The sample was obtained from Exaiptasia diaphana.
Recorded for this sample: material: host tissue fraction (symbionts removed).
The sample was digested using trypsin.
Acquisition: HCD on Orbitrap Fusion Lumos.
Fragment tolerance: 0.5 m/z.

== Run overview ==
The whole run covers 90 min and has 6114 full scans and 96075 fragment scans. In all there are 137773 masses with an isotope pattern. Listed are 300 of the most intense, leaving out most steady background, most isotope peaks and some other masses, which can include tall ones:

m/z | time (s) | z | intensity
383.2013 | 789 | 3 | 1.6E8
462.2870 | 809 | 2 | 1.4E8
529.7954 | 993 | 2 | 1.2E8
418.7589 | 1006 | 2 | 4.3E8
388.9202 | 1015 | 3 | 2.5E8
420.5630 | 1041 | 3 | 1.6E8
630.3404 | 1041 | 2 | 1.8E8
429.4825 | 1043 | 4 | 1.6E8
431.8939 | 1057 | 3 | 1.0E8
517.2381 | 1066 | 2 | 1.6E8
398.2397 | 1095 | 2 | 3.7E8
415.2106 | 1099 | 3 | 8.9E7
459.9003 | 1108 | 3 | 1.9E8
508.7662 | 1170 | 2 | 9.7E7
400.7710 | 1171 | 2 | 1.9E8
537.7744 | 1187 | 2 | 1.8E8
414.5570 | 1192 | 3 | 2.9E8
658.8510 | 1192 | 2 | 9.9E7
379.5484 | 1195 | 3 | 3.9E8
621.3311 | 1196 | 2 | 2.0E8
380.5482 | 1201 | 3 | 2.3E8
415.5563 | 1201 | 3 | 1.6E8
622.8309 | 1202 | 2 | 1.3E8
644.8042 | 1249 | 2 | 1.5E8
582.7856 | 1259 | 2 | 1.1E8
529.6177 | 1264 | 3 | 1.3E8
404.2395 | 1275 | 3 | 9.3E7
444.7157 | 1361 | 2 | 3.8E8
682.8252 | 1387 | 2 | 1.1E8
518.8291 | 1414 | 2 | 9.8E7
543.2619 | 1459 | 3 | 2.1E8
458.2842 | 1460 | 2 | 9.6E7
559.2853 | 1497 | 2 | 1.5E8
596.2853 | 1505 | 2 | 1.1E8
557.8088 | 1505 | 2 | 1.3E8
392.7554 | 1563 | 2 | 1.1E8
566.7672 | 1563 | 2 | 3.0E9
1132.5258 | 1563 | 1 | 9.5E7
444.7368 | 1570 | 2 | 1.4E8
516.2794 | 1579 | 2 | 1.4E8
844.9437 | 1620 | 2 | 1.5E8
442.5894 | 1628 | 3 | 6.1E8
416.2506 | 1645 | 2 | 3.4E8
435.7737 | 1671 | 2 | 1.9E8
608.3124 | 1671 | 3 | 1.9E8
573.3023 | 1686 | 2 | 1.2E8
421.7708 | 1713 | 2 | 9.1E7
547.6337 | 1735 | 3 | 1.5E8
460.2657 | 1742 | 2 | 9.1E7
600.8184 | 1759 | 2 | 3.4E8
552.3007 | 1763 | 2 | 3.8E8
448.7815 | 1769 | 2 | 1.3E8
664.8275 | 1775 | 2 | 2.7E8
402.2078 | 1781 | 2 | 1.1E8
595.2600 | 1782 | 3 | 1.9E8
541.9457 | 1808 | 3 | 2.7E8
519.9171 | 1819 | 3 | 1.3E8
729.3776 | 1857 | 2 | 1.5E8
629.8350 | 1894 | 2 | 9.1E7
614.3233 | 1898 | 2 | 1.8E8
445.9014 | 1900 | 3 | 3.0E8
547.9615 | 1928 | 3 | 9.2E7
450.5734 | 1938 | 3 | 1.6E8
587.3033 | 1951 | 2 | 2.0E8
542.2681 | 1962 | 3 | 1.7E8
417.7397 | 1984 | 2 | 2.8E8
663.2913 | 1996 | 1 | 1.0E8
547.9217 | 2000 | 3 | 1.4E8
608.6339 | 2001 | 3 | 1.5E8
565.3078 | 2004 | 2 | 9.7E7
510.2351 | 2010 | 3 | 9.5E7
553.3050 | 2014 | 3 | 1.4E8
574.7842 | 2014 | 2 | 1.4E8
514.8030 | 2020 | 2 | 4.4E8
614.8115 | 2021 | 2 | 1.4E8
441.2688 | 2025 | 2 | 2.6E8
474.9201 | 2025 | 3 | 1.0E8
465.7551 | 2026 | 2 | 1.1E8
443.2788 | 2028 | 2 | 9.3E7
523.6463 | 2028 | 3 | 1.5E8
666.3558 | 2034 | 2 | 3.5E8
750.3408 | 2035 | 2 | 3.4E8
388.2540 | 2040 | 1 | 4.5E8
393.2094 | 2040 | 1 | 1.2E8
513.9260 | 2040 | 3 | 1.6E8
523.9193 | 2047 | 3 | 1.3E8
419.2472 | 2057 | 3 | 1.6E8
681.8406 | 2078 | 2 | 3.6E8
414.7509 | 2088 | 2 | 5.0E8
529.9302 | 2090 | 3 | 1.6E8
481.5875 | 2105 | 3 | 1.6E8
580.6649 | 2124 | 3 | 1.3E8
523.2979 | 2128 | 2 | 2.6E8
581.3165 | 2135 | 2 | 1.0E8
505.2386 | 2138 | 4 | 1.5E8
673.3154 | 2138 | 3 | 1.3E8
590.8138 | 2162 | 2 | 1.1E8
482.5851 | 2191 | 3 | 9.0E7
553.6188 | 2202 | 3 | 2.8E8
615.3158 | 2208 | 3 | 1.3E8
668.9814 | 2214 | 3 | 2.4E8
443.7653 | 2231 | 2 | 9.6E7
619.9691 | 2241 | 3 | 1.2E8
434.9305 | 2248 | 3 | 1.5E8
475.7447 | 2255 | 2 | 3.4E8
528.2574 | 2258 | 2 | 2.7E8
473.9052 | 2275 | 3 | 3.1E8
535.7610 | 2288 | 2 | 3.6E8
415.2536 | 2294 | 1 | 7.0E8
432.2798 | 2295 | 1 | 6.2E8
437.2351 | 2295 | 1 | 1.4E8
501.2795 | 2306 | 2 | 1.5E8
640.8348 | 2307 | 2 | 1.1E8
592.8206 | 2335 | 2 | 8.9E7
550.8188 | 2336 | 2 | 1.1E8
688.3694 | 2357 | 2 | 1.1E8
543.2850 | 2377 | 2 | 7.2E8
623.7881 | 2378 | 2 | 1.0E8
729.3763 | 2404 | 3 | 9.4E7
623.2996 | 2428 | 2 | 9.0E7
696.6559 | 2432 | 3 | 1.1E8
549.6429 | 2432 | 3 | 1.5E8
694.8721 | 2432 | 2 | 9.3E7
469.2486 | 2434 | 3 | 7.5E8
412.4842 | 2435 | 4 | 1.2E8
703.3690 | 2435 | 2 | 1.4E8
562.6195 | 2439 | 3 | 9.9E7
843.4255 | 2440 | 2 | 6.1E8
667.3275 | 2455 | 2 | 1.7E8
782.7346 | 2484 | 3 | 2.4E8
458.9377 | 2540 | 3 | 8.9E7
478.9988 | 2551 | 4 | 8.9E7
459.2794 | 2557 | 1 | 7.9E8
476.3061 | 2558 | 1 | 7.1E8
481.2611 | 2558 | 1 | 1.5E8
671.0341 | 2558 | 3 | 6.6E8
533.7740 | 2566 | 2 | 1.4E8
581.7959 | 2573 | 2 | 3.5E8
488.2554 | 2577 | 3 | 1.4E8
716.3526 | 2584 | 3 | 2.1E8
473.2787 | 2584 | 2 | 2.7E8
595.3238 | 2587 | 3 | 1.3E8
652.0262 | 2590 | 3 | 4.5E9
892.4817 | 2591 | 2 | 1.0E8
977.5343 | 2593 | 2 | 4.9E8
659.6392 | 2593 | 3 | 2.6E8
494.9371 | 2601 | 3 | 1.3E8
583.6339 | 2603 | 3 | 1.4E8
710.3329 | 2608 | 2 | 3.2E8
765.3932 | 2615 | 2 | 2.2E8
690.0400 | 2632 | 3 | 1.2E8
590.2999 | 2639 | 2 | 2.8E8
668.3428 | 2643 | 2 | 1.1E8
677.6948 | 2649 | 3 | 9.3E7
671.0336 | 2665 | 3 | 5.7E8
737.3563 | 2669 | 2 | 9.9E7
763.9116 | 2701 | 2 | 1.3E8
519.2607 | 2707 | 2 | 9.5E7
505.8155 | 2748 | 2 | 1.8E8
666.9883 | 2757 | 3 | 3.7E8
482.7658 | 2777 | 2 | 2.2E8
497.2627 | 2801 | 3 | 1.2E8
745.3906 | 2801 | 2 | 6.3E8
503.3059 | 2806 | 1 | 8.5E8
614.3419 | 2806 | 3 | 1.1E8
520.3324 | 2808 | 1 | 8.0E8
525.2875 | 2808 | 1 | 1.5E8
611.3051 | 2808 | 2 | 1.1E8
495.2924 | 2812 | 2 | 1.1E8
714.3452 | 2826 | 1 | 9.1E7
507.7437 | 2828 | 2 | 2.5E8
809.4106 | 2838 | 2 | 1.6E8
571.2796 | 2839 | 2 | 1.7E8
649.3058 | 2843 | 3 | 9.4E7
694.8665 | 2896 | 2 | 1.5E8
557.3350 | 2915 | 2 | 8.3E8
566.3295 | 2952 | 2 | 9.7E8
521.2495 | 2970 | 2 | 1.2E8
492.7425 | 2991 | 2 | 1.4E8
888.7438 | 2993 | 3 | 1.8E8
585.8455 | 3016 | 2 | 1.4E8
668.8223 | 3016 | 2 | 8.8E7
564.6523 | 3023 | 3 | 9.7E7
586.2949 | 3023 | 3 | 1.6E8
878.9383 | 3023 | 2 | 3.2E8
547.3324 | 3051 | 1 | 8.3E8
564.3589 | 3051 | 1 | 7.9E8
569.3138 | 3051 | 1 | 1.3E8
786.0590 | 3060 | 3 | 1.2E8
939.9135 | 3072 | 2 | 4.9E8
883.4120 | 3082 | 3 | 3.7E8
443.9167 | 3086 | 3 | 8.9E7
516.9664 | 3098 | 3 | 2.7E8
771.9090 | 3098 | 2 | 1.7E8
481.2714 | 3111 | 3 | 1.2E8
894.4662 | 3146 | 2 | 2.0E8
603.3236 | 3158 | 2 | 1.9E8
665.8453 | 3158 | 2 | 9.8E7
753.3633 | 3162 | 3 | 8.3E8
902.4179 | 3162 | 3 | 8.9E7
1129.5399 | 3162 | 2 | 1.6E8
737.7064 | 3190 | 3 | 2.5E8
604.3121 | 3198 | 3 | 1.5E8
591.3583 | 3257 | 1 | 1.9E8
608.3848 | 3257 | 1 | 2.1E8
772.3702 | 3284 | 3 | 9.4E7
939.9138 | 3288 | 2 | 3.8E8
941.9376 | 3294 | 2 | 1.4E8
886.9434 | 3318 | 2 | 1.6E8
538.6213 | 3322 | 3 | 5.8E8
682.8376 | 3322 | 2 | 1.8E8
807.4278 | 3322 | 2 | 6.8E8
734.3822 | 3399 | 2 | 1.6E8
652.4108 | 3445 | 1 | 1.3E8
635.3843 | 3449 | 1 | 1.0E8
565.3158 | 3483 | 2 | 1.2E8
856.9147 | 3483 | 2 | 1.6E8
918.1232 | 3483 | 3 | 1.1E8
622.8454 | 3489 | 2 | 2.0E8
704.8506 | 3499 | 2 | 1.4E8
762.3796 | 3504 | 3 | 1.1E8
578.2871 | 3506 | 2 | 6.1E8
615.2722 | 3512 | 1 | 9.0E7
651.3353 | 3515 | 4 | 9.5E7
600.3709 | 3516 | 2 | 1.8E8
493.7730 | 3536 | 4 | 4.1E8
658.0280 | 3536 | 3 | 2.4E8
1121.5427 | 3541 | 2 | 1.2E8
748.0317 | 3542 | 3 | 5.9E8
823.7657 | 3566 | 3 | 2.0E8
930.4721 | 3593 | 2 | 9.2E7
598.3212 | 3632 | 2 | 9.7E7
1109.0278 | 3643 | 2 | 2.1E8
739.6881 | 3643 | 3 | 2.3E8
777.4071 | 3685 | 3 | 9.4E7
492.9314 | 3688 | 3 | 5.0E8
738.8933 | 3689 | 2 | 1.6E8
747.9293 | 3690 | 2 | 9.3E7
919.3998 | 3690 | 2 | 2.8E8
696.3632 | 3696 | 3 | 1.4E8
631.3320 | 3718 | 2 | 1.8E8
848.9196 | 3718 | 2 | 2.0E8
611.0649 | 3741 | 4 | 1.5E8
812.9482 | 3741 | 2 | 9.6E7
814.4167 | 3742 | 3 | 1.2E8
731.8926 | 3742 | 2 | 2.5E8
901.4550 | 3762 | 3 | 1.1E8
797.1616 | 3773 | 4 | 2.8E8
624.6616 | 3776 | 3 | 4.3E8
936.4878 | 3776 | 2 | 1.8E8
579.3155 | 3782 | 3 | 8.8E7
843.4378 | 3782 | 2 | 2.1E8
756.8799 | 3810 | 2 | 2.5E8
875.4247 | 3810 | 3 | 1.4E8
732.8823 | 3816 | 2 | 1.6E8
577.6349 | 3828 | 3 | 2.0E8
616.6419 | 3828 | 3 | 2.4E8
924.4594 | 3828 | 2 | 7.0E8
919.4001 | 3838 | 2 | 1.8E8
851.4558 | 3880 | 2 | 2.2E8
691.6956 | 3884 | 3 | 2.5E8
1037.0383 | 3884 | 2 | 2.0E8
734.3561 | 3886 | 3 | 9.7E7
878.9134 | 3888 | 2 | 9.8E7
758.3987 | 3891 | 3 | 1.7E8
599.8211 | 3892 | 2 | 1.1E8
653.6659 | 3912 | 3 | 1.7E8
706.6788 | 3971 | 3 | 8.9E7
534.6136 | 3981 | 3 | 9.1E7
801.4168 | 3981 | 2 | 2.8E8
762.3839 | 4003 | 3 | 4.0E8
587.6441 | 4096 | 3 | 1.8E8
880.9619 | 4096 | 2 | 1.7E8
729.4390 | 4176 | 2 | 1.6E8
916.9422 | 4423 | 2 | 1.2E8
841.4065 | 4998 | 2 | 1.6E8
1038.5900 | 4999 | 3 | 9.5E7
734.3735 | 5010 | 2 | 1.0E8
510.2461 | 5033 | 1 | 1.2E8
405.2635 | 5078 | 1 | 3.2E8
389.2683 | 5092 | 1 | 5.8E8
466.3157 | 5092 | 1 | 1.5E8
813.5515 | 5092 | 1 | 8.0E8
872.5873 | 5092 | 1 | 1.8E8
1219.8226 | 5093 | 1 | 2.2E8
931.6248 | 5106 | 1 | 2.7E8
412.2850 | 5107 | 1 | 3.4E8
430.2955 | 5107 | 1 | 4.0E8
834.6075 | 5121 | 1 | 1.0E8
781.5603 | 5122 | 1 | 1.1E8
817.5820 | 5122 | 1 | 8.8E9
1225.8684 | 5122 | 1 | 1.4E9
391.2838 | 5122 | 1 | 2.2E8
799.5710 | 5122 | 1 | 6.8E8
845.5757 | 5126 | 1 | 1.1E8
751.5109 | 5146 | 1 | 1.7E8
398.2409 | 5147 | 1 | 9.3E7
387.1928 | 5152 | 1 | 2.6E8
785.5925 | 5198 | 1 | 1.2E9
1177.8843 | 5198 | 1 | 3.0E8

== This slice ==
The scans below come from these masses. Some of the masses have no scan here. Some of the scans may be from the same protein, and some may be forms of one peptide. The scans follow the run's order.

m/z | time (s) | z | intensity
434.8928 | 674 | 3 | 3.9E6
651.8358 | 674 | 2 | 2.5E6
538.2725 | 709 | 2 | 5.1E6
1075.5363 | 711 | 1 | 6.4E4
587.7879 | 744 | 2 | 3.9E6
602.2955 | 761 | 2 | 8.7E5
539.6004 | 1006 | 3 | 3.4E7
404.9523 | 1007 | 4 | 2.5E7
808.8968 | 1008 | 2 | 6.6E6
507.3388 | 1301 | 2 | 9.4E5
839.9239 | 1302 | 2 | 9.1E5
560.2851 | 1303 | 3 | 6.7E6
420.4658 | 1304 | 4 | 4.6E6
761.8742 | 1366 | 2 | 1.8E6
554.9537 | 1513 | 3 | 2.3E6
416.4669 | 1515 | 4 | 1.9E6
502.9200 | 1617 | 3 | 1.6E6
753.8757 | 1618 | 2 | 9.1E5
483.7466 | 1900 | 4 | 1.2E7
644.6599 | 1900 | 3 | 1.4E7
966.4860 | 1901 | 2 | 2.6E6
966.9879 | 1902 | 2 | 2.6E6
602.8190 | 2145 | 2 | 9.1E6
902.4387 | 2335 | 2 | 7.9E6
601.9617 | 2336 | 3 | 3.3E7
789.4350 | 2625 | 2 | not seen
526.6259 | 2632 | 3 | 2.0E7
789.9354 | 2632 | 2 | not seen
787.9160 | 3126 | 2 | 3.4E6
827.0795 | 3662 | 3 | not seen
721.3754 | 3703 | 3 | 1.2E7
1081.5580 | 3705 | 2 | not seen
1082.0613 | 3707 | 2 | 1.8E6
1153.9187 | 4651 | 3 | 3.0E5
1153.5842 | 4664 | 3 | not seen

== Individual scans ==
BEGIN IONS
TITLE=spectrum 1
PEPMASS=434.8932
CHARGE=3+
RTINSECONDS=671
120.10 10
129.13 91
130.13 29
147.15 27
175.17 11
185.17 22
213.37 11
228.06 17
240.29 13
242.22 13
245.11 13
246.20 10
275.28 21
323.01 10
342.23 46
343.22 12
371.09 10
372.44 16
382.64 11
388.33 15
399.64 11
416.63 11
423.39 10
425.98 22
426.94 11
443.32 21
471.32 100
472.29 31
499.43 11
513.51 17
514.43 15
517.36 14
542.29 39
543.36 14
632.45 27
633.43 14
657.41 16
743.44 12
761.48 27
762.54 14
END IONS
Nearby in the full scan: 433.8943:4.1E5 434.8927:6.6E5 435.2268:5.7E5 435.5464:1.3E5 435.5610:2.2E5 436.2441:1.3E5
Fragment assignments:
147.15,y1
275.28,y2
388.33,y3
517.36,y4
632.45,y5
761.48,y6
342.23,b3
471.32,b4
542.29,b5
743.44,y6-H2O
443.32,a4
129.13,a1 or y1-H2O
472.29,b4 isotope
543.36,b5 isotope
633.43,y5 isotope
762.54,y6 isotope
Suggested sequence: RANEAEDELKK
How sure: very high
Source protein: Tropomyosin (A0A913Y901)

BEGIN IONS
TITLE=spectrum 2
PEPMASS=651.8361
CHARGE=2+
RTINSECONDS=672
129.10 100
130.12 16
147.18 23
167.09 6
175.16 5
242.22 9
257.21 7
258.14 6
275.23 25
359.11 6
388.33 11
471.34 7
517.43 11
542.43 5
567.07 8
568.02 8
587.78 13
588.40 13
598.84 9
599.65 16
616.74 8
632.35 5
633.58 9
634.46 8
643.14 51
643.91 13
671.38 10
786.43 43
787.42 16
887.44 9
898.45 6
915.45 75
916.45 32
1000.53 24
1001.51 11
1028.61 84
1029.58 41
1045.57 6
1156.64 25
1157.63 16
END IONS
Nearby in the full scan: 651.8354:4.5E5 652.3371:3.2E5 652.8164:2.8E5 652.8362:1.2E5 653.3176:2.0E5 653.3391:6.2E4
Same neutral mass as scan 1, at another charge and at about the same time. Shared peaks include that scan's b4, b5, y1, y2, y3, y4 and y5.
Fragment assignments:
147.18,y1
275.23,y2
388.33,y3
517.43,y4
632.35,y5
471.34,b4
542.43,b5
671.38,b6
786.43,b7
915.45,b8
1028.61,b9
1156.64,b10
257.21,y2-H2O
898.45,b8-NH3
129.10,a1
887.44,a8
1000.53,a9
643.14,p-H2O++
787.42,b7 isotope
916.45,b8 isotope
1029.58,b9 isotope
1157.63,b10 isotope
Suggested sequence: RANEAEDELKK
How sure: very high
Source protein: Tropomyosin (A0A913Y901)

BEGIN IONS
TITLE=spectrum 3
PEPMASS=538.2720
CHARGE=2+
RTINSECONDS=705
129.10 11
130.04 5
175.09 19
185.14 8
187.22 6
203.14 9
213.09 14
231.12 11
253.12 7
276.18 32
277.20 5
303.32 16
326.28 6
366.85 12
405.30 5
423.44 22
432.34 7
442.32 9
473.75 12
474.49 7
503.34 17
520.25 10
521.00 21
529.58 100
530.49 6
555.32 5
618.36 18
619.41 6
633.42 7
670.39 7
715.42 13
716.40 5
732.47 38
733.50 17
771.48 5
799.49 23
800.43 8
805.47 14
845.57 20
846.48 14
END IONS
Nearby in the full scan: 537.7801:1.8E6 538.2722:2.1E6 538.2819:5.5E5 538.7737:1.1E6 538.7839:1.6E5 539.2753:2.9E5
Fragment assignments:
175.09,y1
303.32,y2
432.34,y3
503.34,y4
618.36,y5
732.47,y6
366.85,y6++
845.57,y7
423.44,y7++
473.75,y8++
231.12,b2
715.42,y6-NH3
213.09,b2-H2O
326.28,b3-H2O
555.32,b5-H2O
203.14,a2
529.58,p-H2O++
619.41,y5 isotope
716.40,y6-NH3 isotope
733.50,y6 isotope
Suggested sequence: ETLNDAEKR
How sure: very high
Source protein: Tropomyosin (A0A913Y901)

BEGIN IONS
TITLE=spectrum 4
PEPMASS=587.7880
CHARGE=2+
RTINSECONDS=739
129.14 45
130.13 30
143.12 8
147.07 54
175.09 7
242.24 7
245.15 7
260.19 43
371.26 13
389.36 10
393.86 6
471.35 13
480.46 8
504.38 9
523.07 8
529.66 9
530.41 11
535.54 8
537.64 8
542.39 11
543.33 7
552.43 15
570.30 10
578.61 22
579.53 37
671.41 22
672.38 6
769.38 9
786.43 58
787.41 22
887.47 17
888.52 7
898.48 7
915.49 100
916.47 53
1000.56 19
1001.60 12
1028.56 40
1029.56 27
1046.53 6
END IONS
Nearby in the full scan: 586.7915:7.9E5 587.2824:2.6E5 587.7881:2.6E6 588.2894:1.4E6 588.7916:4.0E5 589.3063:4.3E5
Against scan 2, this peptide measures about 128.10 Da lighter. Recurring here: that scan's b4, b5, b6, b7, b8, b9 and y1. Shifted by that mass: scan 2's y3 to 260.19 (y2 here), y4 to 389.36 (y3 here), y5 to 504.38 (y4 here).
Fragment assignments:
147.07,y1
260.19,y2
389.36,y3
504.38,y4
471.35,b4
542.39,b5
671.41,b6
786.43,b7
393.86,b7++
915.49,b8
1028.56,b9
242.24,y2-H2O
371.26,y3-H2O
769.38,b7-NH3
898.48,b8-NH3
129.14,a1
887.47,a8
1000.56,y9-H2O or a9
672.38,b6 isotope
787.41,b7 isotope
916.47,b8 isotope
1029.56,b9 isotope
Suggested sequence: RANEAEDELK
How sure: very high
Source protein: Tropomyosin (A0A913Y901)

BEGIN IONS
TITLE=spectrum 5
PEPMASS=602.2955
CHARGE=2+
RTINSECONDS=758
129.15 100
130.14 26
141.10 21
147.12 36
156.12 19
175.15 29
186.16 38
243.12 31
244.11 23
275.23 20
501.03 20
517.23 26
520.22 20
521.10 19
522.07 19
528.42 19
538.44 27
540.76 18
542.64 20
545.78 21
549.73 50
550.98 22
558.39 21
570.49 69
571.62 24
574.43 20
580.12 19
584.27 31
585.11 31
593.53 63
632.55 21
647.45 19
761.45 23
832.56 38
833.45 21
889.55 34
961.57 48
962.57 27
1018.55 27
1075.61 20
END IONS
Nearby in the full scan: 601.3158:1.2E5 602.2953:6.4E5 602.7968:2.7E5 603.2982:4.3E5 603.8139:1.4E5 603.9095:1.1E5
Fragment assignments:
147.12,y1
275.23,y2
517.23,y4
632.55,y5
761.45,y6
832.56,y7
961.57,y8
1075.61,y9
538.44,y9++
129.15,b1
243.12,b2
593.53,p-H2O++
833.45,y7 isotope
962.57,y8 isotope
Suggested sequence: [Carbamidomethyl]-ANEAEDELKK
How sure: low
Competing matches: ANE[Carbamidomethyl]AEDELKK - very low
Source protein: Tropomyosin (A0A913Y901), if the peptide is right

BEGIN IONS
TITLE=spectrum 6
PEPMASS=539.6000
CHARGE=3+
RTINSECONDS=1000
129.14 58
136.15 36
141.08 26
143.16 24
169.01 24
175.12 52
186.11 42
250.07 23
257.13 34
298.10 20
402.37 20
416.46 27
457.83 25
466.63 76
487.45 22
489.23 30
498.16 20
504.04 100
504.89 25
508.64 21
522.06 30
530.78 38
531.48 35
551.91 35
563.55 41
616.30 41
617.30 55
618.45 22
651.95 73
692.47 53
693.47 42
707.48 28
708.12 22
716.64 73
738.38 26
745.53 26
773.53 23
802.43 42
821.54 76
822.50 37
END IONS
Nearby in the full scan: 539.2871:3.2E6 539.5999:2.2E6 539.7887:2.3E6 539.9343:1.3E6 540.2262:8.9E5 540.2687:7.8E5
Fragment assignments:
175.12,y1
489.23,y4
617.30,y5
745.53,y6
551.91,y9++
616.30,y10++
651.95,y11++
716.64,y12++
773.53,y13++
186.11,b2
707.48,y12-H2O++
169.01,b2-NH3
298.10,b3-NH3
498.16,b5-NH3
618.45,y5 isotope
Suggested sequence: ANEAEDELKKANER
How sure: very high
Source protein: Tropomyosin (A0A913Y901)

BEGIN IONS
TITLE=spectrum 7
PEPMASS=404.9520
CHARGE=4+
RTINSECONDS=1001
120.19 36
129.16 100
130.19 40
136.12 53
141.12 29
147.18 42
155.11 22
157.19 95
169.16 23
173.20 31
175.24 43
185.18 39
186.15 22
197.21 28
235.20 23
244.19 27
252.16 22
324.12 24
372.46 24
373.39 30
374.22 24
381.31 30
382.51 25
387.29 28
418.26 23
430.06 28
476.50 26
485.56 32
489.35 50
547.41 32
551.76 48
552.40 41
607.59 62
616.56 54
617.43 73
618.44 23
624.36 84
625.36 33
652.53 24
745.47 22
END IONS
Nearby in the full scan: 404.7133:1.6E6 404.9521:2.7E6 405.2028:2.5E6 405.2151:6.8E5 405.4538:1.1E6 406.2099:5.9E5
The same neutral mass as scan 6, at another charge and at about the same time. Recurring here: scan 6's y1, y4, y5, y6, y9++ and y10++.
Fragment assignments:
175.24,y1
418.26,y3
489.35,y4
617.43,y5
745.47,y6
373.39,y6++
430.06,y7++
551.76,y9++
616.56,y10++
157.19,y1-H2O
169.16,b2-NH3
618.44,y5 isotope
Suggested sequence: ANEAEDELKKANER
How sure: very high
Source protein: Tropomyosin (A0A913Y901)

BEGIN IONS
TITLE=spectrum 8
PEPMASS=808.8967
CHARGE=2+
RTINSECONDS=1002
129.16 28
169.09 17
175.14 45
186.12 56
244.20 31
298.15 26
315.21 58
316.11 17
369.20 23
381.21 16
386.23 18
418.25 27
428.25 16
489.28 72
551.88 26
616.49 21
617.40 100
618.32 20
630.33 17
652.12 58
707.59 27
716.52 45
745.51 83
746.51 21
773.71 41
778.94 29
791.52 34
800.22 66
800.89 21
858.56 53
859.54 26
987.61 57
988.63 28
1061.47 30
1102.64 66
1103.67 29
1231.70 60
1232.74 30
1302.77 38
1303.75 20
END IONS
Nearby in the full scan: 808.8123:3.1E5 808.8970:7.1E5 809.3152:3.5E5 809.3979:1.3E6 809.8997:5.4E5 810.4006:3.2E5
Same neutral mass as scan 7, in a different charge state and at about the same time. Shared peaks include scan 7's y1, y3, y4, y5, y6, y9++ and y10++.
Fragment assignments:
175.14,y1
418.25,y3
489.28,y4
617.40,y5
745.51,y6
858.56,y7
987.61,y8
1102.64,y9
551.88,y9++
1231.70,y10
616.49,y10++
1302.77,y11
652.12,y11++
716.52,y12++
773.71,y13++
186.12,b2
315.21,b3
386.23,b4
630.33,b6
707.59,y12-H2O++
169.09,b2-NH3
298.15,b3-NH3
369.20,b4-NH3
800.22,p-H2O++
618.32,y5 isotope
746.51,y6 isotope
859.54,y7 isotope
988.63,y8 isotope
1103.67,y9 isotope
1232.74,y10 isotope
1303.75,y11 isotope
Suggested sequence: ANEAEDELKKANER
How sure: very high
Source protein: Tropomyosin (A0A913Y901)

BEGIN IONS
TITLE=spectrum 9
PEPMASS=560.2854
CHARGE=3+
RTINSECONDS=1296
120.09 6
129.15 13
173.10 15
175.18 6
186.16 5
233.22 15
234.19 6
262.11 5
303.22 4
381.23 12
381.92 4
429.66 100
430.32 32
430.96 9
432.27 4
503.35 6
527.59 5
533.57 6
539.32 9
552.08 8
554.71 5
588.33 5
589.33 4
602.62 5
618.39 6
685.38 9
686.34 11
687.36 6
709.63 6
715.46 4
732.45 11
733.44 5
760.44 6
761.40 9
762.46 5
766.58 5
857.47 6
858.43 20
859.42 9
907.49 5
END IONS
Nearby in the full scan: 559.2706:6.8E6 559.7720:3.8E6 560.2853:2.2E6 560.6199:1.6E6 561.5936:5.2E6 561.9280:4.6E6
Relative to scan 3, the neutral mass is about 603.30 Da heavier. The peaks in common include that scan's y1, y2, y3, y4, y5 and y6.
Fragment assignments:
175.18,y1
303.22,y2
432.27,y3
503.35,y4
618.39,y5
732.45,y6
602.62,y10++
709.63,y12++
766.58,y13++
262.11,b2
120.09,a1
Suggested sequence: M[Oxidation]NTLKETLNDAEKR
How sure: very high
Source protein: Tropomyosin (A0A913Y901)

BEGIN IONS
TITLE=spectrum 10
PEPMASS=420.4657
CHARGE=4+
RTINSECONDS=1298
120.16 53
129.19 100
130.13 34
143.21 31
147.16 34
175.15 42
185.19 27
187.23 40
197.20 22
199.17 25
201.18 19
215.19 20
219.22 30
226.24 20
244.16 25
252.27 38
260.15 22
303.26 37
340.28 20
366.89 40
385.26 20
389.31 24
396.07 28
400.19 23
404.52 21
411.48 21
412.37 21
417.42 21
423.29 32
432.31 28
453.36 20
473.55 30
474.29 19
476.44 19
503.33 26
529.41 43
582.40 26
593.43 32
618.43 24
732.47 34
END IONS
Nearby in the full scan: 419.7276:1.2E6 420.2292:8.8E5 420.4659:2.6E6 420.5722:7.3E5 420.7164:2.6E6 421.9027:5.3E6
Same neutral mass as scan 9, at another charge and at about the same time. Shared peaks include that scan's y1, y2, y3, y4, y5 and y6.
Fragment assignments:
175.15,y1
303.26,y2
432.31,y3
503.33,y4
252.27,y4++
618.43,y5
732.47,y6
366.89,y6++
423.29,y7++
244.16,b2-H2O
120.16,a1
Suggested sequence: M[Oxidation]NTLKETLNDAEKR
How sure: very high
Source protein: Tropomyosin (A0A913Y901)

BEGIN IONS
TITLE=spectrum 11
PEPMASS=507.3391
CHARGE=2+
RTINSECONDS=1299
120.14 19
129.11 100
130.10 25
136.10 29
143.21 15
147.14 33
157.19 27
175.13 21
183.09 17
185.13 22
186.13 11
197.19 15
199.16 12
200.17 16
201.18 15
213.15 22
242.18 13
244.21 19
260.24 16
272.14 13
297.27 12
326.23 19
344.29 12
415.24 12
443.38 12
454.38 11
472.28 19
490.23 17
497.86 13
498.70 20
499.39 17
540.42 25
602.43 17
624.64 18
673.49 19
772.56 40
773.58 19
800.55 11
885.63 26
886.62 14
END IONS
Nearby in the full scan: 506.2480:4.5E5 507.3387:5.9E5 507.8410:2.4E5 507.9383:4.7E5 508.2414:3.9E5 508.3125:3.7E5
Fragment assignments:
147.14,y1
260.24,y2
602.43,y5
673.49,y6
772.56,y7
885.63,y8
443.38,y8++
242.18,b2
129.11,y1-H2O
773.58,y7 isotope
886.62,y8 isotope
Suggested sequence: KLVATQIIK
How sure: very high
Source protein: phenylalanine--tRNA ligase (A0A913Y7Z2)

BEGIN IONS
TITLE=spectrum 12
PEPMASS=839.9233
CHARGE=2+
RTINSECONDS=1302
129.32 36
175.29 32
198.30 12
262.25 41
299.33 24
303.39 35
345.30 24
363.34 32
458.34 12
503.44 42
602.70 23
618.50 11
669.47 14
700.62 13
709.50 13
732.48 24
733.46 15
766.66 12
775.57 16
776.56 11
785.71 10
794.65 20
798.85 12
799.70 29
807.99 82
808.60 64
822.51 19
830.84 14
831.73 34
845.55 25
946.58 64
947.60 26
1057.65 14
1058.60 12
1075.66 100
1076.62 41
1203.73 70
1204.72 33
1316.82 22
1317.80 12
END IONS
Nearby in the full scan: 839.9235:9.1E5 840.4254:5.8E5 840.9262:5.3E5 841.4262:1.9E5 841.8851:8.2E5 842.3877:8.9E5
The same neutral mass as scan 10, at another charge and at about the same time. Recurring here: scan 10's y1, y2, y4, y5 and y6.
Fragment assignments:
175.29,y1
303.39,y2
503.44,y4
618.50,y5
732.48,y6
845.55,y7
946.58,y8
1075.66,y9
1203.73,y10
602.70,y10++
1316.82,y11
709.50,y12++
766.66,y13++
262.25,b2
363.34,b3
733.46,b6
1057.65,y9-H2O
700.62,y12-H2O++
345.30,b3-H2O
458.34,b4-H2O
830.84,p-H2O++
1076.62,y9 isotope
1204.72,y10 isotope
1317.80,y11 isotope
Suggested sequence: M[Oxidation]NTLKETLNDAEKR
How sure: very high
Source protein: Tropomyosin (A0A913Y901)

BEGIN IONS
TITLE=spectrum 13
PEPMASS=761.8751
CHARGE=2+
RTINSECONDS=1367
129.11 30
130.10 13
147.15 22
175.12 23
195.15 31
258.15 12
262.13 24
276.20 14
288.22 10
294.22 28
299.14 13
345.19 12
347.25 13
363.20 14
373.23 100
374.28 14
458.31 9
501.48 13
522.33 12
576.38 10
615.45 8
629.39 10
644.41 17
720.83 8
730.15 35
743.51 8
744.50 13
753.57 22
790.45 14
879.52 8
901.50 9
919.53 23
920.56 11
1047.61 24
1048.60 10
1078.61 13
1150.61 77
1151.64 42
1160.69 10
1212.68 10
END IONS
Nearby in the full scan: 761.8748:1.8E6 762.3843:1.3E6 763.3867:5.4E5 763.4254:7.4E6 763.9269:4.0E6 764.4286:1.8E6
Compared with scan 12, the neutral mass is about 156.10 Da lighter. The peaks in common include that scan's b2 and b3. Moved by the same mass: scan 12's y2 to 147.15 (y1 here), y4 to 347.25 (y3 here), y8 to 790.45 (y7 here), y9 to 919.53 (y8 here), y10 to 1047.61 (y9 here).
Fragment assignments:
147.15,y1
276.20,y2
347.25,y3
790.45,y7
919.53,y8
1047.61,y9
1160.69,y10
262.13,b2
363.20,b3
129.11,y1-H2O
258.15,y2-H2O
901.50,y8-H2O
345.19,b3-H2O
458.31,b4-H2O
615.45,b11-H2O++
576.38,y5 or a5
920.56,y8 isotope
1048.60,y9 isotope
Suggested sequence: M[Oxidation]NTLKETLNDAEK
How sure: very high
Source protein: Tropomyosin (A0A913Y901)

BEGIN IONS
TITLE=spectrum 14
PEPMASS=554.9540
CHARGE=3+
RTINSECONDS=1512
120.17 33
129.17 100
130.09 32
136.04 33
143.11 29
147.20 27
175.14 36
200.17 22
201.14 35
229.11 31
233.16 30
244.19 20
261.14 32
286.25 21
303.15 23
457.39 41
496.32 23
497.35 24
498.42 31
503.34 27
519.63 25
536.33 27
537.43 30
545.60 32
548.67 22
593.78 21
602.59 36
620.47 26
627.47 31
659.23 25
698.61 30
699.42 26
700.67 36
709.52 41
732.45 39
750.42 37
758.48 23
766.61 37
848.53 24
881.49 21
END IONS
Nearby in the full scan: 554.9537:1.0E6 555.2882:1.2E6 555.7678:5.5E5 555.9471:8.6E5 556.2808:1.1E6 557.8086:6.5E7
Against scan 12, this peptide measures about 15.99 Da lighter. The peaks in common include that scan's y1, y2, y4, y6, y10++, y12++ and y13++.
Fragment assignments:
175.14,y1
303.15,y2
503.34,y4
732.45,y6
602.59,y10++
659.23,y11++
709.52,y12++
766.61,y13++
497.35,b13+++
286.25,y2-NH3
Suggested sequence: MNTLKETLNDAEKR
How sure: very high
Source protein: Tropomyosin (A0A913Y901)

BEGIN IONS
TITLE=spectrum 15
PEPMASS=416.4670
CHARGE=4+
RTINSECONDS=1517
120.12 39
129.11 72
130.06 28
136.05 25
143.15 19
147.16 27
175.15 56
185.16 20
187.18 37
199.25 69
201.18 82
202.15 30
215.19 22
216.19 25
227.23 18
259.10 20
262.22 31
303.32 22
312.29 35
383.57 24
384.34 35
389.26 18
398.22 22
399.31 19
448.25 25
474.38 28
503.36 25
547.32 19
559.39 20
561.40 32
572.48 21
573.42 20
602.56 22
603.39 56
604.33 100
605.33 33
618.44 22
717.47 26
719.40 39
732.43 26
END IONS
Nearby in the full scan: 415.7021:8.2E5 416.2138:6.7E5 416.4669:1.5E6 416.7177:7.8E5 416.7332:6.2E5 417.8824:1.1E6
The same neutral mass as scan 14, in a different charge state and at about the same time. The peaks in common include that scan's y1, y2, y4, y6 and y10++.
Fragment assignments:
175.15,y1
303.32,y2
503.36,y4
618.44,y5
732.43,y6
602.56,y10++
717.47,b6
Suggested sequence: MNTLKETLNDAEKR
How sure: very high
Source protein: Tropomyosin (A0A913Y901)

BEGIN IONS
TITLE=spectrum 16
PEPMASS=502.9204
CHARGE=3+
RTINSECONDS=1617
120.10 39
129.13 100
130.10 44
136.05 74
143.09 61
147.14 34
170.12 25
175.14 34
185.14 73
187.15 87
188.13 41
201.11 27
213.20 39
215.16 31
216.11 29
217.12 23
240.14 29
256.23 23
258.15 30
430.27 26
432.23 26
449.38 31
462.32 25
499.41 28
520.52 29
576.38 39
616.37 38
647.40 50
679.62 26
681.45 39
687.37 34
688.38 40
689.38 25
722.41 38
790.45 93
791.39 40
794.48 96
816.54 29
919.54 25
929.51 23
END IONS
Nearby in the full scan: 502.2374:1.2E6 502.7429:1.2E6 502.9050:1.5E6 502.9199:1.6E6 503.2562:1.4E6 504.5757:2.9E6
Against scan 13, this peptide measures about 16.00 Da lighter. Shared peaks include that scan's y1, y7 and y8.
Fragment assignments:
147.14,y1
462.32,y4
576.38,y5
790.45,y7
919.54,y8
688.38,y12++
616.37,b11++
129.13,y1-H2O
679.62,y12-H2O++
432.23,a4
791.39,y7 isotope
Suggested sequence: MNTLKETLNDAEK
How sure: very high
Source protein: Tropomyosin (A0A913Y901)

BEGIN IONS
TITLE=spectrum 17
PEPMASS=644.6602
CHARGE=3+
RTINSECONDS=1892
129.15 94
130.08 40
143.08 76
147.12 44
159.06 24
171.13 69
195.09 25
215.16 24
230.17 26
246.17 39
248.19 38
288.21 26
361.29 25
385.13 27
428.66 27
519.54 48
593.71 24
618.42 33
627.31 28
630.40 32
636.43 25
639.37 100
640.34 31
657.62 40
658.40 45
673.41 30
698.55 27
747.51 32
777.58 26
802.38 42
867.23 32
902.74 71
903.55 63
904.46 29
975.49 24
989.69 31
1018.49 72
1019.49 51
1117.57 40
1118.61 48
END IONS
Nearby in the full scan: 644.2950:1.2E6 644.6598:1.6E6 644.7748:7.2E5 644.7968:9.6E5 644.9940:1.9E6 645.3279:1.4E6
Fragment assignments:
147.12,y1
248.19,y2
361.29,y3
618.42,y6
747.51,y7
867.23,y16++
902.74,y17++
428.66,b8++
593.71,b11++
129.15,y1-H2O
230.17,y2-H2O
698.55,b13-H2O++
777.58,b15-H2O++
Suggested sequence: KANERADAAEEEVASLTK
How sure: very high
Source protein: Tropomyosin (A0A913Y901)

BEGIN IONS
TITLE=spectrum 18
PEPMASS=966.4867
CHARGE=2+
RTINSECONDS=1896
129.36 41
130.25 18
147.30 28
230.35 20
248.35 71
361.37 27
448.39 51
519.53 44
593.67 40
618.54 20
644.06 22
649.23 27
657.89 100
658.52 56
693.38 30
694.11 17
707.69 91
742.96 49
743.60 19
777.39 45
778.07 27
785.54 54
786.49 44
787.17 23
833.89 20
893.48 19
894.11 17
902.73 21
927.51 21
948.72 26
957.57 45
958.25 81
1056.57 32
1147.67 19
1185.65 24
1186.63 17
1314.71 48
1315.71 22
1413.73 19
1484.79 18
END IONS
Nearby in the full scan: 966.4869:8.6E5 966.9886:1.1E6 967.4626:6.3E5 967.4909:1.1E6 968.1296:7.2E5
Same neutral mass as scan 17, at another charge and at about the same time. Shared peaks include scan 17's b11++, y1, y2, y3, y6 and y17++.
Fragment assignments:
147.30,y1
248.35,y2
361.37,y3
448.39,y4
519.53,y5
618.54,y6
1147.67,y11
902.73,y17++
785.54,b7
927.51,b9
1056.57,b10
1185.65,b11
593.67,b11++
1314.71,b12
657.89,b12++
1413.73,b13
707.69,b13++
1484.79,b14
742.96,b14++
230.35,y2-H2O
893.48,b17++ or y17-H2O++
957.57,p-H2O++
1186.63,b11 isotope
Suggested sequence: KANERADAAEEEVASLTK
How sure: very high
Source protein: Tropomyosin (A0A913Y901)

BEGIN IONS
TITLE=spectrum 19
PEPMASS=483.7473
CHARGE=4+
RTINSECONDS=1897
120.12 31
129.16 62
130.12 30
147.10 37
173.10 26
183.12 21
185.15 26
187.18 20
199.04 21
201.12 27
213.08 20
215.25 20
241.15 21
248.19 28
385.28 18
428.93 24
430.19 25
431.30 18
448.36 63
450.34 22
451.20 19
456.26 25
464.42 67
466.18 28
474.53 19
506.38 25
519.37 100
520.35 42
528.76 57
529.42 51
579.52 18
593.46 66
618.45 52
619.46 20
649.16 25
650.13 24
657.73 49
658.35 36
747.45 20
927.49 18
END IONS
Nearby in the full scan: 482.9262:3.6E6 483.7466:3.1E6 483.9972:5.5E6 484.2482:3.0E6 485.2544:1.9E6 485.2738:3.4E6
The same neutral mass as scan 18, in a different charge state and at about the same time. Recurring here: that scan's b9, b11++, b12++, y1, y2, y4, y5 and y6.
Fragment assignments:
147.10,y1
248.19,y2
448.36,y4
519.37,y5
618.45,y6
747.45,y7
428.93,b8++
927.49,b9
464.42,b9++
528.76,b10++
593.46,b11++
657.73,b12++
129.16,y1-H2O
183.12,b2-NH3
520.35,y5 isotope
619.46,y6 isotope
Suggested sequence: KANERADAAEEEVASLTK
How sure: very high
Source protein: Tropomyosin (A0A913Y901)

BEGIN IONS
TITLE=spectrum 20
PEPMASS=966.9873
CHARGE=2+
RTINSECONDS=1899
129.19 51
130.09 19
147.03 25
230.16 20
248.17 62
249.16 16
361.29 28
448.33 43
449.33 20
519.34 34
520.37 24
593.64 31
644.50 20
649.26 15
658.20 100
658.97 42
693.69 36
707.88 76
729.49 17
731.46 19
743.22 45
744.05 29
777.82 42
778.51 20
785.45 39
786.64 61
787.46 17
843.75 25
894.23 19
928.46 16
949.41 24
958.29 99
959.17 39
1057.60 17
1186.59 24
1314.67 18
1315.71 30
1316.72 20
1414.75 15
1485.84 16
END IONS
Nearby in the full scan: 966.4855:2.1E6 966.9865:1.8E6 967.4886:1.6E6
Against scan 19, this peptide measures about 1.00 Da heavier. Recurring here: that scan's y1, y2, y4 and y5.
Fragment assignments:
147.03,y1
248.17,y2
361.29,y3
448.33,y4
519.34,y5
928.46,b9
1057.60,b10
1186.59,b11
1414.75,b13
707.88,b13++
1485.84,b14
129.19,y1-H2O
230.16,y2-H2O
729.49,y7-H2O
894.23,b17++ or y17-H2O++
1315.71,b12 or y13-H2O
958.29,p-H2O++
Suggested sequence: KAN[Deamidated]ERADAAEEEVASLTK
How sure: moderate
Competing matches: KANERADAAEEEVASLTK isolated at M+1 - very low
Source protein: Tropomyosin (A0A913Y901)

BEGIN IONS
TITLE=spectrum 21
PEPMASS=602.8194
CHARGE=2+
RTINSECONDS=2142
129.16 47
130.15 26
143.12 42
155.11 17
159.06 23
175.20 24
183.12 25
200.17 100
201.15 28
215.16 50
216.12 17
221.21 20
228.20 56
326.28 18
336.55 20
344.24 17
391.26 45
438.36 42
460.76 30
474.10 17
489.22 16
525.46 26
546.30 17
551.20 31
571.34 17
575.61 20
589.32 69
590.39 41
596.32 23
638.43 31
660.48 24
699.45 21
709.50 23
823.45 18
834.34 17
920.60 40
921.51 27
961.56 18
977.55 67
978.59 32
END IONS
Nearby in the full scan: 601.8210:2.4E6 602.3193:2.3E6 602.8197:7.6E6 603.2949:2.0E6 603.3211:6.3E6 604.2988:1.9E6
Fragment assignments:
438.36,y4
551.20,y5
638.43,y6
709.50,y7
823.45,y8
920.60,y9
460.76,y9++
977.55,y10
228.20,b2
129.16,y1-H2O
200.17,a2
921.51,y9 isotope
978.59,y10 isotope
Suggested sequence: NLGPNASIGFSK
How sure: very high
Source protein: phenylalanine--tRNA ligase (A0A913Y7Z2)

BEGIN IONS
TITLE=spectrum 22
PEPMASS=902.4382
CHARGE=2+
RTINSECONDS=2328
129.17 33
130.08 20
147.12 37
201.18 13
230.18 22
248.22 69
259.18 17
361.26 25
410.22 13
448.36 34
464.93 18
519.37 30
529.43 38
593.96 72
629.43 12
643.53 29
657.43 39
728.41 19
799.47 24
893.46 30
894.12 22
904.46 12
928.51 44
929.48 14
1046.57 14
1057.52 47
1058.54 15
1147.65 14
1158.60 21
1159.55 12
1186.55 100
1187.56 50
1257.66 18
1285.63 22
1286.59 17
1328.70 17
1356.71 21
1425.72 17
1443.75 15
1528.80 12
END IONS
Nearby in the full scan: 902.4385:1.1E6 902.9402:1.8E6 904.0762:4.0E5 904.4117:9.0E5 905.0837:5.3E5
Compared with scan 17, the neutral mass is about 128.10 Da lighter. Recurring here: scan 17's y1, y2 and y3. Moved by the same mass, divided by the ion's charge: scan 17's b11++ to 529.43 (b10++ here).
Fragment assignments:
147.12,y1
248.22,y2
361.26,y3
448.36,y4
519.37,y5
1147.65,y11
657.43,b6
728.41,b7
799.47,b8
928.51,b9
464.93,b9++
1057.52,b10
529.43,b10++
1186.55,b11
593.96,b11++
1285.63,b12
643.53,b12++
1356.71,b13
1443.75,b14
129.17,y1-H2O
230.18,y2-H2O
1425.72,b14-H2O
629.43,a6
1158.60,a11
1257.66,a12
1328.70,a13
1528.80,a15
893.46,p-H2O++
929.48,b9 isotope
1058.54,b10 isotope
1187.56,b11 isotope
1286.59,b12 isotope
Suggested sequence: ANERADAAEEEVASLTK
How sure: very high
Source protein: Tropomyosin (A0A913Y901)

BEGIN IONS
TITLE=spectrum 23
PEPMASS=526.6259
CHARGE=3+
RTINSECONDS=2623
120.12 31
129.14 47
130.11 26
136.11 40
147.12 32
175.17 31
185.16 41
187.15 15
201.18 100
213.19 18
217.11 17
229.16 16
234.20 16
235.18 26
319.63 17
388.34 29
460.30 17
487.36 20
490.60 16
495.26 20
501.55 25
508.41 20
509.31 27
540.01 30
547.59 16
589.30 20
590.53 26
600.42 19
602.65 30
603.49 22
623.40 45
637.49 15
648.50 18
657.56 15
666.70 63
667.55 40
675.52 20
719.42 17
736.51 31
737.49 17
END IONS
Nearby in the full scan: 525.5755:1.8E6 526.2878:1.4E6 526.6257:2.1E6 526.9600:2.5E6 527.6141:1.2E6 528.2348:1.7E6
Fragment assignments:
147.12,y1
388.34,y4
487.36,y5
547.59,y10++
675.52,y12++
229.16,b2
129.14,y1-H2O
719.42,b6-H2O
201.18,a2
600.42,y6 or b5
Suggested sequence: DLQQDHQLIVGAIK
How sure: very high
Source protein: phenylalanine--tRNA ligase (A0A913Y7Z2)

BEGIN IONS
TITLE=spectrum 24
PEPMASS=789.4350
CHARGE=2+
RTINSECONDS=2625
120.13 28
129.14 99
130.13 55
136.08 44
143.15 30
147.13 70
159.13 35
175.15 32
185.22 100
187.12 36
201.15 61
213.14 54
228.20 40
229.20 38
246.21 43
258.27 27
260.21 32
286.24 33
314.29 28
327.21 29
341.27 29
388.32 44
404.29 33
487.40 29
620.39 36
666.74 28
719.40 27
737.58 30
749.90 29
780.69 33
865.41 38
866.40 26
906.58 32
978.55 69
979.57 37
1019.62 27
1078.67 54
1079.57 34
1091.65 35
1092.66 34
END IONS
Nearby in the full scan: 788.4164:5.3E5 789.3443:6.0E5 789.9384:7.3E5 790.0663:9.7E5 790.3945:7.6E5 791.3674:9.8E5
Same neutral mass as scan 23, at another charge and at about the same time. Recurring here: scan 23's y1, y4 and y5.
Fragment assignments:
147.13,y1
260.21,y2
388.32,y4
487.40,y5
865.41,b7
1091.65,b9
129.14,y1-H2O
314.29,y3-NH3
719.40,b6-H2O
201.15,a2
978.55,b8 or y9
780.69,p-H2O++
866.40,b7 isotope
Suggested sequence: DLQQDHQLIVGAIK
How sure: very high
Source protein: phenylalanine--tRNA ligase (A0A913Y7Z2)

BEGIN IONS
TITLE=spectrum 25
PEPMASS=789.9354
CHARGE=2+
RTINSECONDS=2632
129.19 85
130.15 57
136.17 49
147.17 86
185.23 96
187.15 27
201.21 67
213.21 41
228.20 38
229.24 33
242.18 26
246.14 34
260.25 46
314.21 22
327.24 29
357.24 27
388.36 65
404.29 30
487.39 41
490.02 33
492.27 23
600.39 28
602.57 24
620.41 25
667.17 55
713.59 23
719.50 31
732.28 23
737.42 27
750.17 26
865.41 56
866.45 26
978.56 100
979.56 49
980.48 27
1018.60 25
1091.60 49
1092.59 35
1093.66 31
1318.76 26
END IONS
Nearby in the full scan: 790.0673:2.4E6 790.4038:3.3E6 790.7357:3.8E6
Fragment assignments:
147.17,y1
260.25,y2
388.36,y4
487.39,y5
713.59,y7
1093.66,y10
732.28,y13++
357.24,b3
737.42,b6
865.41,b7
1091.60,b9
1318.76,b12
129.19,y1-H2O
242.18,y2-H2O
314.21,y3-NH3
602.57,y11-H2O++
201.21,a2
490.02,y9++ or b8++
600.39,b5 or y6
978.56,b8 or y9
866.45,b7 isotope
1092.59,b9 isotope
Suggested sequence: DLQQDHQLIVGAIK isolated at M+1
How sure: very high
Source protein: phenylalanine--tRNA ligase (A0A913Y7Z2)

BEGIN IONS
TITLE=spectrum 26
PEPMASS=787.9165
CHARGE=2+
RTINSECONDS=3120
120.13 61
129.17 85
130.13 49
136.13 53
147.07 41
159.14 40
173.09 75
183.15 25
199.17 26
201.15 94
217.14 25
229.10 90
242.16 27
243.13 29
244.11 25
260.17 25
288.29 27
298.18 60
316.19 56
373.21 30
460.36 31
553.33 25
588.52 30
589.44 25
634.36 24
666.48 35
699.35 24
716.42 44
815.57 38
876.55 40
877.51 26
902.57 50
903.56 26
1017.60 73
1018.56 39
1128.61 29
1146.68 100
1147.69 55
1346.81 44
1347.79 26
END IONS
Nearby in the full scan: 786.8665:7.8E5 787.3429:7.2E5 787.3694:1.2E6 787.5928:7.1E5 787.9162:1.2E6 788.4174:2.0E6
Fragment assignments:
147.07,y1
260.17,y2
373.21,y3
460.36,y4
588.52,y5
716.42,y6
815.57,y7
902.57,y8
1017.60,y9
1146.68,y10
1346.81,y12
229.10,b2
316.19,b3
129.17,y1-H2O
242.16,y2-H2O
243.13,y2-NH3
699.35,y6-NH3
1128.61,y10-H2O
298.18,b3-H2O
201.15,a2
288.29,a3
903.56,y8 isotope
1018.56,y9 isotope
1147.69,y10 isotope
1347.79,y12 isotope
Suggested sequence: VESIEDSVQQSLIK
How sure: very high
Source protein: phenylalanine--tRNA ligase (A0A913Y7Z2)

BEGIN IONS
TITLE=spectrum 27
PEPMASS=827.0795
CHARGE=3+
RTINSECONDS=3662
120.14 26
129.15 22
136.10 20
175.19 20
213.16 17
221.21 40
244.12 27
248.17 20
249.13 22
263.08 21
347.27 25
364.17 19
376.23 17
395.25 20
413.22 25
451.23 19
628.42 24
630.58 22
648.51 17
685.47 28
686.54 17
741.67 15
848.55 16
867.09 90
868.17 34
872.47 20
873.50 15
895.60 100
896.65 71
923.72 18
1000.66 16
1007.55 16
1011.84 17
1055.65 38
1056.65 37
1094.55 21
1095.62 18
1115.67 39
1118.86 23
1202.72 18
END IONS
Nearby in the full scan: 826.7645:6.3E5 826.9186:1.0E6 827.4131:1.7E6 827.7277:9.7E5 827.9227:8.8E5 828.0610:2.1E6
Fragment assignments:
175.19,y1
872.47,y8
1000.66,y9
1011.84,y18++
1118.86,y20++
244.12,b2
120.14,immonium F
Suggested sequence: NETLDATHLAEFHQIEGLVADR
How sure: high
Source protein: phenylalanine--tRNA ligase (A0A913Y7Z2)

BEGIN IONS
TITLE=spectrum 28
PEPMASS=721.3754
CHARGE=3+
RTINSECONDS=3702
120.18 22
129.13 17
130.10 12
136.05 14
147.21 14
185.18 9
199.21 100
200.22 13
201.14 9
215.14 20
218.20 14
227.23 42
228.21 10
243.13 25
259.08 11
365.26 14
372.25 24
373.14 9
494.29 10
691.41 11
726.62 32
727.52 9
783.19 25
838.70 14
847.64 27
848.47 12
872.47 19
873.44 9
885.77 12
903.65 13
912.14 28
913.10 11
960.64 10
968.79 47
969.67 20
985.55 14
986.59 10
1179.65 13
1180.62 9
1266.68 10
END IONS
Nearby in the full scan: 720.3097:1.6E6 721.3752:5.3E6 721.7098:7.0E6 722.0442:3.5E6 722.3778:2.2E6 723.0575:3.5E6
Fragment assignments:
147.21,y1
218.20,y2
365.26,y3
494.29,y4
872.47,y7
985.55,y8
1179.65,y10
1266.68,y11
726.62,y13++
783.19,y14++
847.64,y15++
912.14,y16++
968.79,y17++
227.23,b2
129.13,y1-H2O
838.70,y15-H2O++
199.21,a2
120.18,immonium F
136.05,immonium Y
873.44,y7 isotope
986.59,y8 isotope
1180.62,y10 isotope
Suggested sequence: LILEEIANSGHLNTYEFAK
How sure: very high
Source protein: phenylalanine--tRNA ligase (A0A913Y7Z2)

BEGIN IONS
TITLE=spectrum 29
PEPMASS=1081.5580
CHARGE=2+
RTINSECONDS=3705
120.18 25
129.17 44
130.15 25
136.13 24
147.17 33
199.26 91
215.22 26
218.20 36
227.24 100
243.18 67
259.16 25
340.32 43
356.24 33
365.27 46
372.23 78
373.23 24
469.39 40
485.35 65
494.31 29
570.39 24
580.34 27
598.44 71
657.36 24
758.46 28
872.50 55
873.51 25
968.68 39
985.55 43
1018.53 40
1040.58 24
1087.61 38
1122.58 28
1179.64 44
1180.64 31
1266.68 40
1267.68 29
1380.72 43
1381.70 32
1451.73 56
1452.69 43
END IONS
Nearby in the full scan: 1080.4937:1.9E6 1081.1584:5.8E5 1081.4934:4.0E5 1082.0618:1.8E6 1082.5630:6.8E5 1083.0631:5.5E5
Same neutral mass as scan 28, at another charge and at about the same time. The peaks in common include scan 28's y2, y3, y4, y7, y8, y10, y11 and y17++.
Fragment assignments:
147.17,y1
218.20,y2
365.27,y3
494.31,y4
657.36,y5
758.46,y6
872.50,y7
985.55,y8
1122.58,y9
1179.64,y10
1266.68,y11
1380.72,y12
1451.73,y13
968.68,y17++
227.24,b2
340.32,b3
469.39,b4
598.44,b5
1040.58,b10
129.17,y1-H2O
580.34,b5-H2O
199.26,a2
570.39,a5
120.18,immonium F
136.13,immonium Y
873.51,y7 isotope
1180.64,y10 isotope
1267.68,y11 isotope
1381.70,y12 isotope
1452.69,y13 isotope
Suggested sequence: LILEEIANSGHLNTYEFAK
How sure: very high
Source protein: phenylalanine--tRNA ligase (A0A913Y7Z2)

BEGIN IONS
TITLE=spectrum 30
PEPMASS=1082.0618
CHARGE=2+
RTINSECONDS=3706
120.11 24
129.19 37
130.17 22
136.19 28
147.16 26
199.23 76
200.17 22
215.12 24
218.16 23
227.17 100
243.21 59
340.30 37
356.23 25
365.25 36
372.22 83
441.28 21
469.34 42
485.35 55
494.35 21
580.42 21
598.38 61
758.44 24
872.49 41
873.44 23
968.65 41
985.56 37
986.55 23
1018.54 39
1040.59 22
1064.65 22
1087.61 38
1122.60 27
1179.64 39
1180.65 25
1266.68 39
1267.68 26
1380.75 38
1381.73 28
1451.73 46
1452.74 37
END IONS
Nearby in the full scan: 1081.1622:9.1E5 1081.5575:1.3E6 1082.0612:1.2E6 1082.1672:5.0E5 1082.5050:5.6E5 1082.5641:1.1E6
Fragment assignments:
147.16,y1
218.16,y2
365.25,y3
494.35,y4
758.44,y6
872.49,y7
985.56,y8
1122.60,y9
1179.64,y10
1266.68,y11
1380.75,y12
1451.73,y13
968.65,y17++
227.17,b2
340.30,b3
469.34,b4
598.38,b5
1040.59,b10
129.19,y1-H2O
580.42,b5-H2O
199.23,a2
441.28,a4
120.11,immonium F
136.19,immonium Y
873.44,y7 isotope
986.55,y8 isotope
1180.65,y10 isotope
1267.68,y11 isotope
1381.73,y12 isotope
1452.74,y13 isotope
Suggested sequence: LILEEIANSGHLNTYEFAK isolated at M+1
How sure: very high
Source protein: phenylalanine--tRNA ligase (A0A913Y7Z2)

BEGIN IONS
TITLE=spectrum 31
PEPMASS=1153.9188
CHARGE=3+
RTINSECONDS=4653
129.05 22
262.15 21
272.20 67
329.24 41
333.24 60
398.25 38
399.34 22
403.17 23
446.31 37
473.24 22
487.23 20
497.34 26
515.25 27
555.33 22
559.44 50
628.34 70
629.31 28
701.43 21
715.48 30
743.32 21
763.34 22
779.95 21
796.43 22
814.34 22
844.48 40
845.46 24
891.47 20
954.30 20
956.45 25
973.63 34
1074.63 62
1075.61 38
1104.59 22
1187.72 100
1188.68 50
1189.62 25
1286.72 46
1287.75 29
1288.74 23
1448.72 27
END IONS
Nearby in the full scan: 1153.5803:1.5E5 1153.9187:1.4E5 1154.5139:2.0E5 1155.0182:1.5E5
Fragment assignments:
262.15,y2
333.24,y3
446.31,y4
559.44,y5
715.48,y7
844.48,y8
973.63,y9
1074.63,y10
1187.72,y11
1286.72,y12
329.24,b3
515.25,b5
701.43,b7
814.34,b8
129.05,y1-H2O
956.45,y9-NH3
398.25,b4-H2O
497.34,b5-H2O
555.33,b6-NH3
796.43,b8-H2O
845.46,y8 isotope
1075.61,y10 isotope
1188.68,y11 isotope
1287.75,y12 isotope
Suggested sequence: SIQSVGEIINTEQC[Carbamidomethyl]QQENLVLTEEGVLIADK isolated at M+2
How sure: high
Source protein: phenylalanine--tRNA ligase (A0A913Y7Z2)

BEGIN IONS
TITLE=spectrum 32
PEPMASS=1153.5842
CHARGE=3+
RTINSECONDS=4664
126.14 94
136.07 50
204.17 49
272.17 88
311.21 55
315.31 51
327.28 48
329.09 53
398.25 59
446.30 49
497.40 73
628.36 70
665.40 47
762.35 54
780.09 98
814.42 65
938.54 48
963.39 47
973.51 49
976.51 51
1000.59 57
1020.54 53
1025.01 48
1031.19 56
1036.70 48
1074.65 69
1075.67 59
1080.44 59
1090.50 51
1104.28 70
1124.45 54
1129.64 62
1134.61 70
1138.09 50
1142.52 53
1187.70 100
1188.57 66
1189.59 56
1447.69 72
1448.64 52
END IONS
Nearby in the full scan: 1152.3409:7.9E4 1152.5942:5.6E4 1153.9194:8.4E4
Fragment assignments:
446.30,y4
973.51,y9
1074.65,y10
1187.70,y11
329.09,b3
814.42,b8
1142.52,b11
311.21,b3-H2O
1075.67,y10 isotope
1188.57,y11 isotope
Suggested sequence: SIQSVGEIINTEQC[Carbamidomethyl]QQENLVLTEEGVLIADK isolated at M+1
How sure: low
Source protein: phenylalanine--tRNA ligase (A0A913Y7Z2), if the peptide is right

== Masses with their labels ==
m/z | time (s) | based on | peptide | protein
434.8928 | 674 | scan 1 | RANEAEDELKK | Tropomyosin (A0A913Y901)
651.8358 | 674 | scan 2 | RANEAEDELKK | Tropomyosin (A0A913Y901)
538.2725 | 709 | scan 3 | ETLNDAEKR | Tropomyosin (A0A913Y901)
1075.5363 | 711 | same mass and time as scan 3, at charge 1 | ETLNDAEKR | Tropomyosin (A0A913Y901)
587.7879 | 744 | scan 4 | RANEAEDELK | Tropomyosin (A0A913Y901)
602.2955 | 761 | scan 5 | [Carbamidomethyl]-ANEAEDELKK (only a guess) | Tropomyosin (A0A913Y901), if the peptide is right
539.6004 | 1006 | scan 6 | ANEAEDELKKANER | Tropomyosin (A0A913Y901)
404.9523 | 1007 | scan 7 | ANEAEDELKKANER | Tropomyosin (A0A913Y901)
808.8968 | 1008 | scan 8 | ANEAEDELKKANER | Tropomyosin (A0A913Y901)
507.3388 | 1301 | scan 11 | KLVATQIIK | phenylalanine--tRNA ligase (A0A913Y7Z2)
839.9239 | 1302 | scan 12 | M[Oxidation]NTLKETLNDAEKR | Tropomyosin (A0A913Y901)
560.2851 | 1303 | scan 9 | M[Oxidation]NTLKETLNDAEKR | Tropomyosin (A0A913Y901)
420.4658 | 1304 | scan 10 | M[Oxidation]NTLKETLNDAEKR | Tropomyosin (A0A913Y901)
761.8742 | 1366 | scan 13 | M[Oxidation]NTLKETLNDAEK | Tropomyosin (A0A913Y901)
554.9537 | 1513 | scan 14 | MNTLKETLNDAEKR | Tropomyosin (A0A913Y901)
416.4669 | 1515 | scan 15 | MNTLKETLNDAEKR | Tropomyosin (A0A913Y901)
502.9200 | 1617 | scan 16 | MNTLKETLNDAEK | Tropomyosin (A0A913Y901)
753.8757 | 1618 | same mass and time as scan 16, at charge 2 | MNTLKETLNDAEK | Tropomyosin (A0A913Y901)
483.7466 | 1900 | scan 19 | KANERADAAEEEVASLTK | Tropomyosin (A0A913Y901)
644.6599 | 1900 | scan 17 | KANERADAAEEEVASLTK | Tropomyosin (A0A913Y901)
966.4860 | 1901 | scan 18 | KANERADAAEEEVASLTK | Tropomyosin (A0A913Y901)
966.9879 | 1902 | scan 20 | KAN[Deamidated]ERADAAEEEVASLTK (uncertain) | Tropomyosin (A0A913Y901)
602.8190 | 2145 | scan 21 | NLGPNASIGFSK | phenylalanine--tRNA ligase (A0A913Y7Z2)
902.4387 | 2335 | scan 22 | ANERADAAEEEVASLTK | Tropomyosin (A0A913Y901)
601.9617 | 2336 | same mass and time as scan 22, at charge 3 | ANERADAAEEEVASLTK | Tropomyosin (A0A913Y901)
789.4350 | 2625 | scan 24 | DLQQDHQLIVGAIK | phenylalanine--tRNA ligase (A0A913Y7Z2)
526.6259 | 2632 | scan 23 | DLQQDHQLIVGAIK | phenylalanine--tRNA ligase (A0A913Y7Z2)
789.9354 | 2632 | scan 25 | DLQQDHQLIVGAIK isolated at M+1 | phenylalanine--tRNA ligase (A0A913Y7Z2)
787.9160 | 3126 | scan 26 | VESIEDSVQQSLIK | phenylalanine--tRNA ligase (A0A913Y7Z2)
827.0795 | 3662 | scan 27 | NETLDATHLAEFHQIEGLVADR | phenylalanine--tRNA ligase (A0A913Y7Z2)
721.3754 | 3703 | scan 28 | LILEEIANSGHLNTYEFAK | phenylalanine--tRNA ligase (A0A913Y7Z2)
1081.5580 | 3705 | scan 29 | LILEEIANSGHLNTYEFAK | phenylalanine--tRNA ligase (A0A913Y7Z2)
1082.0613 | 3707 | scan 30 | LILEEIANSGHLNTYEFAK isolated at M+1 | phenylalanine--tRNA ligase (A0A913Y7Z2)
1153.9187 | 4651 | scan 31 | SIQSVGEIINTEQC[Carbamidomethyl]QQENLVLTEEGVLIADK isolated at M+2 | phenylalanine--tRNA ligase (A0A913Y7Z2)
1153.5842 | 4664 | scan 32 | SIQSVGEIINTEQC[Carbamidomethyl]QQENLVLTEEGVLIADK isolated at M+1 (uncertain) | phenylalanine--tRNA ligase (A0A913Y7Z2), if the peptide is right

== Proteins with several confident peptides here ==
- Scans 1, 2, 3, 4, 6, 7, 8, 9, 10, 12, 13, 14, 15, 16, 17, 18, 19, 20 and 22: 8 peptides of Tropomyosin (A0A913Y901). These scans cover residues 8-48 of its 242 residues. Scan 5 may belong here too.
- Scans 11, 21, 23, 24, 25, 26, 27, 28, 29, 30 and 31: 7 peptides of phenylalanine--tRNA ligase (A0A913Y7Z2). These scans cover residues 9-72, 95-106, 129-142, 163-171 and 361-382 of its 498 residues. Scan 32 may belong here too.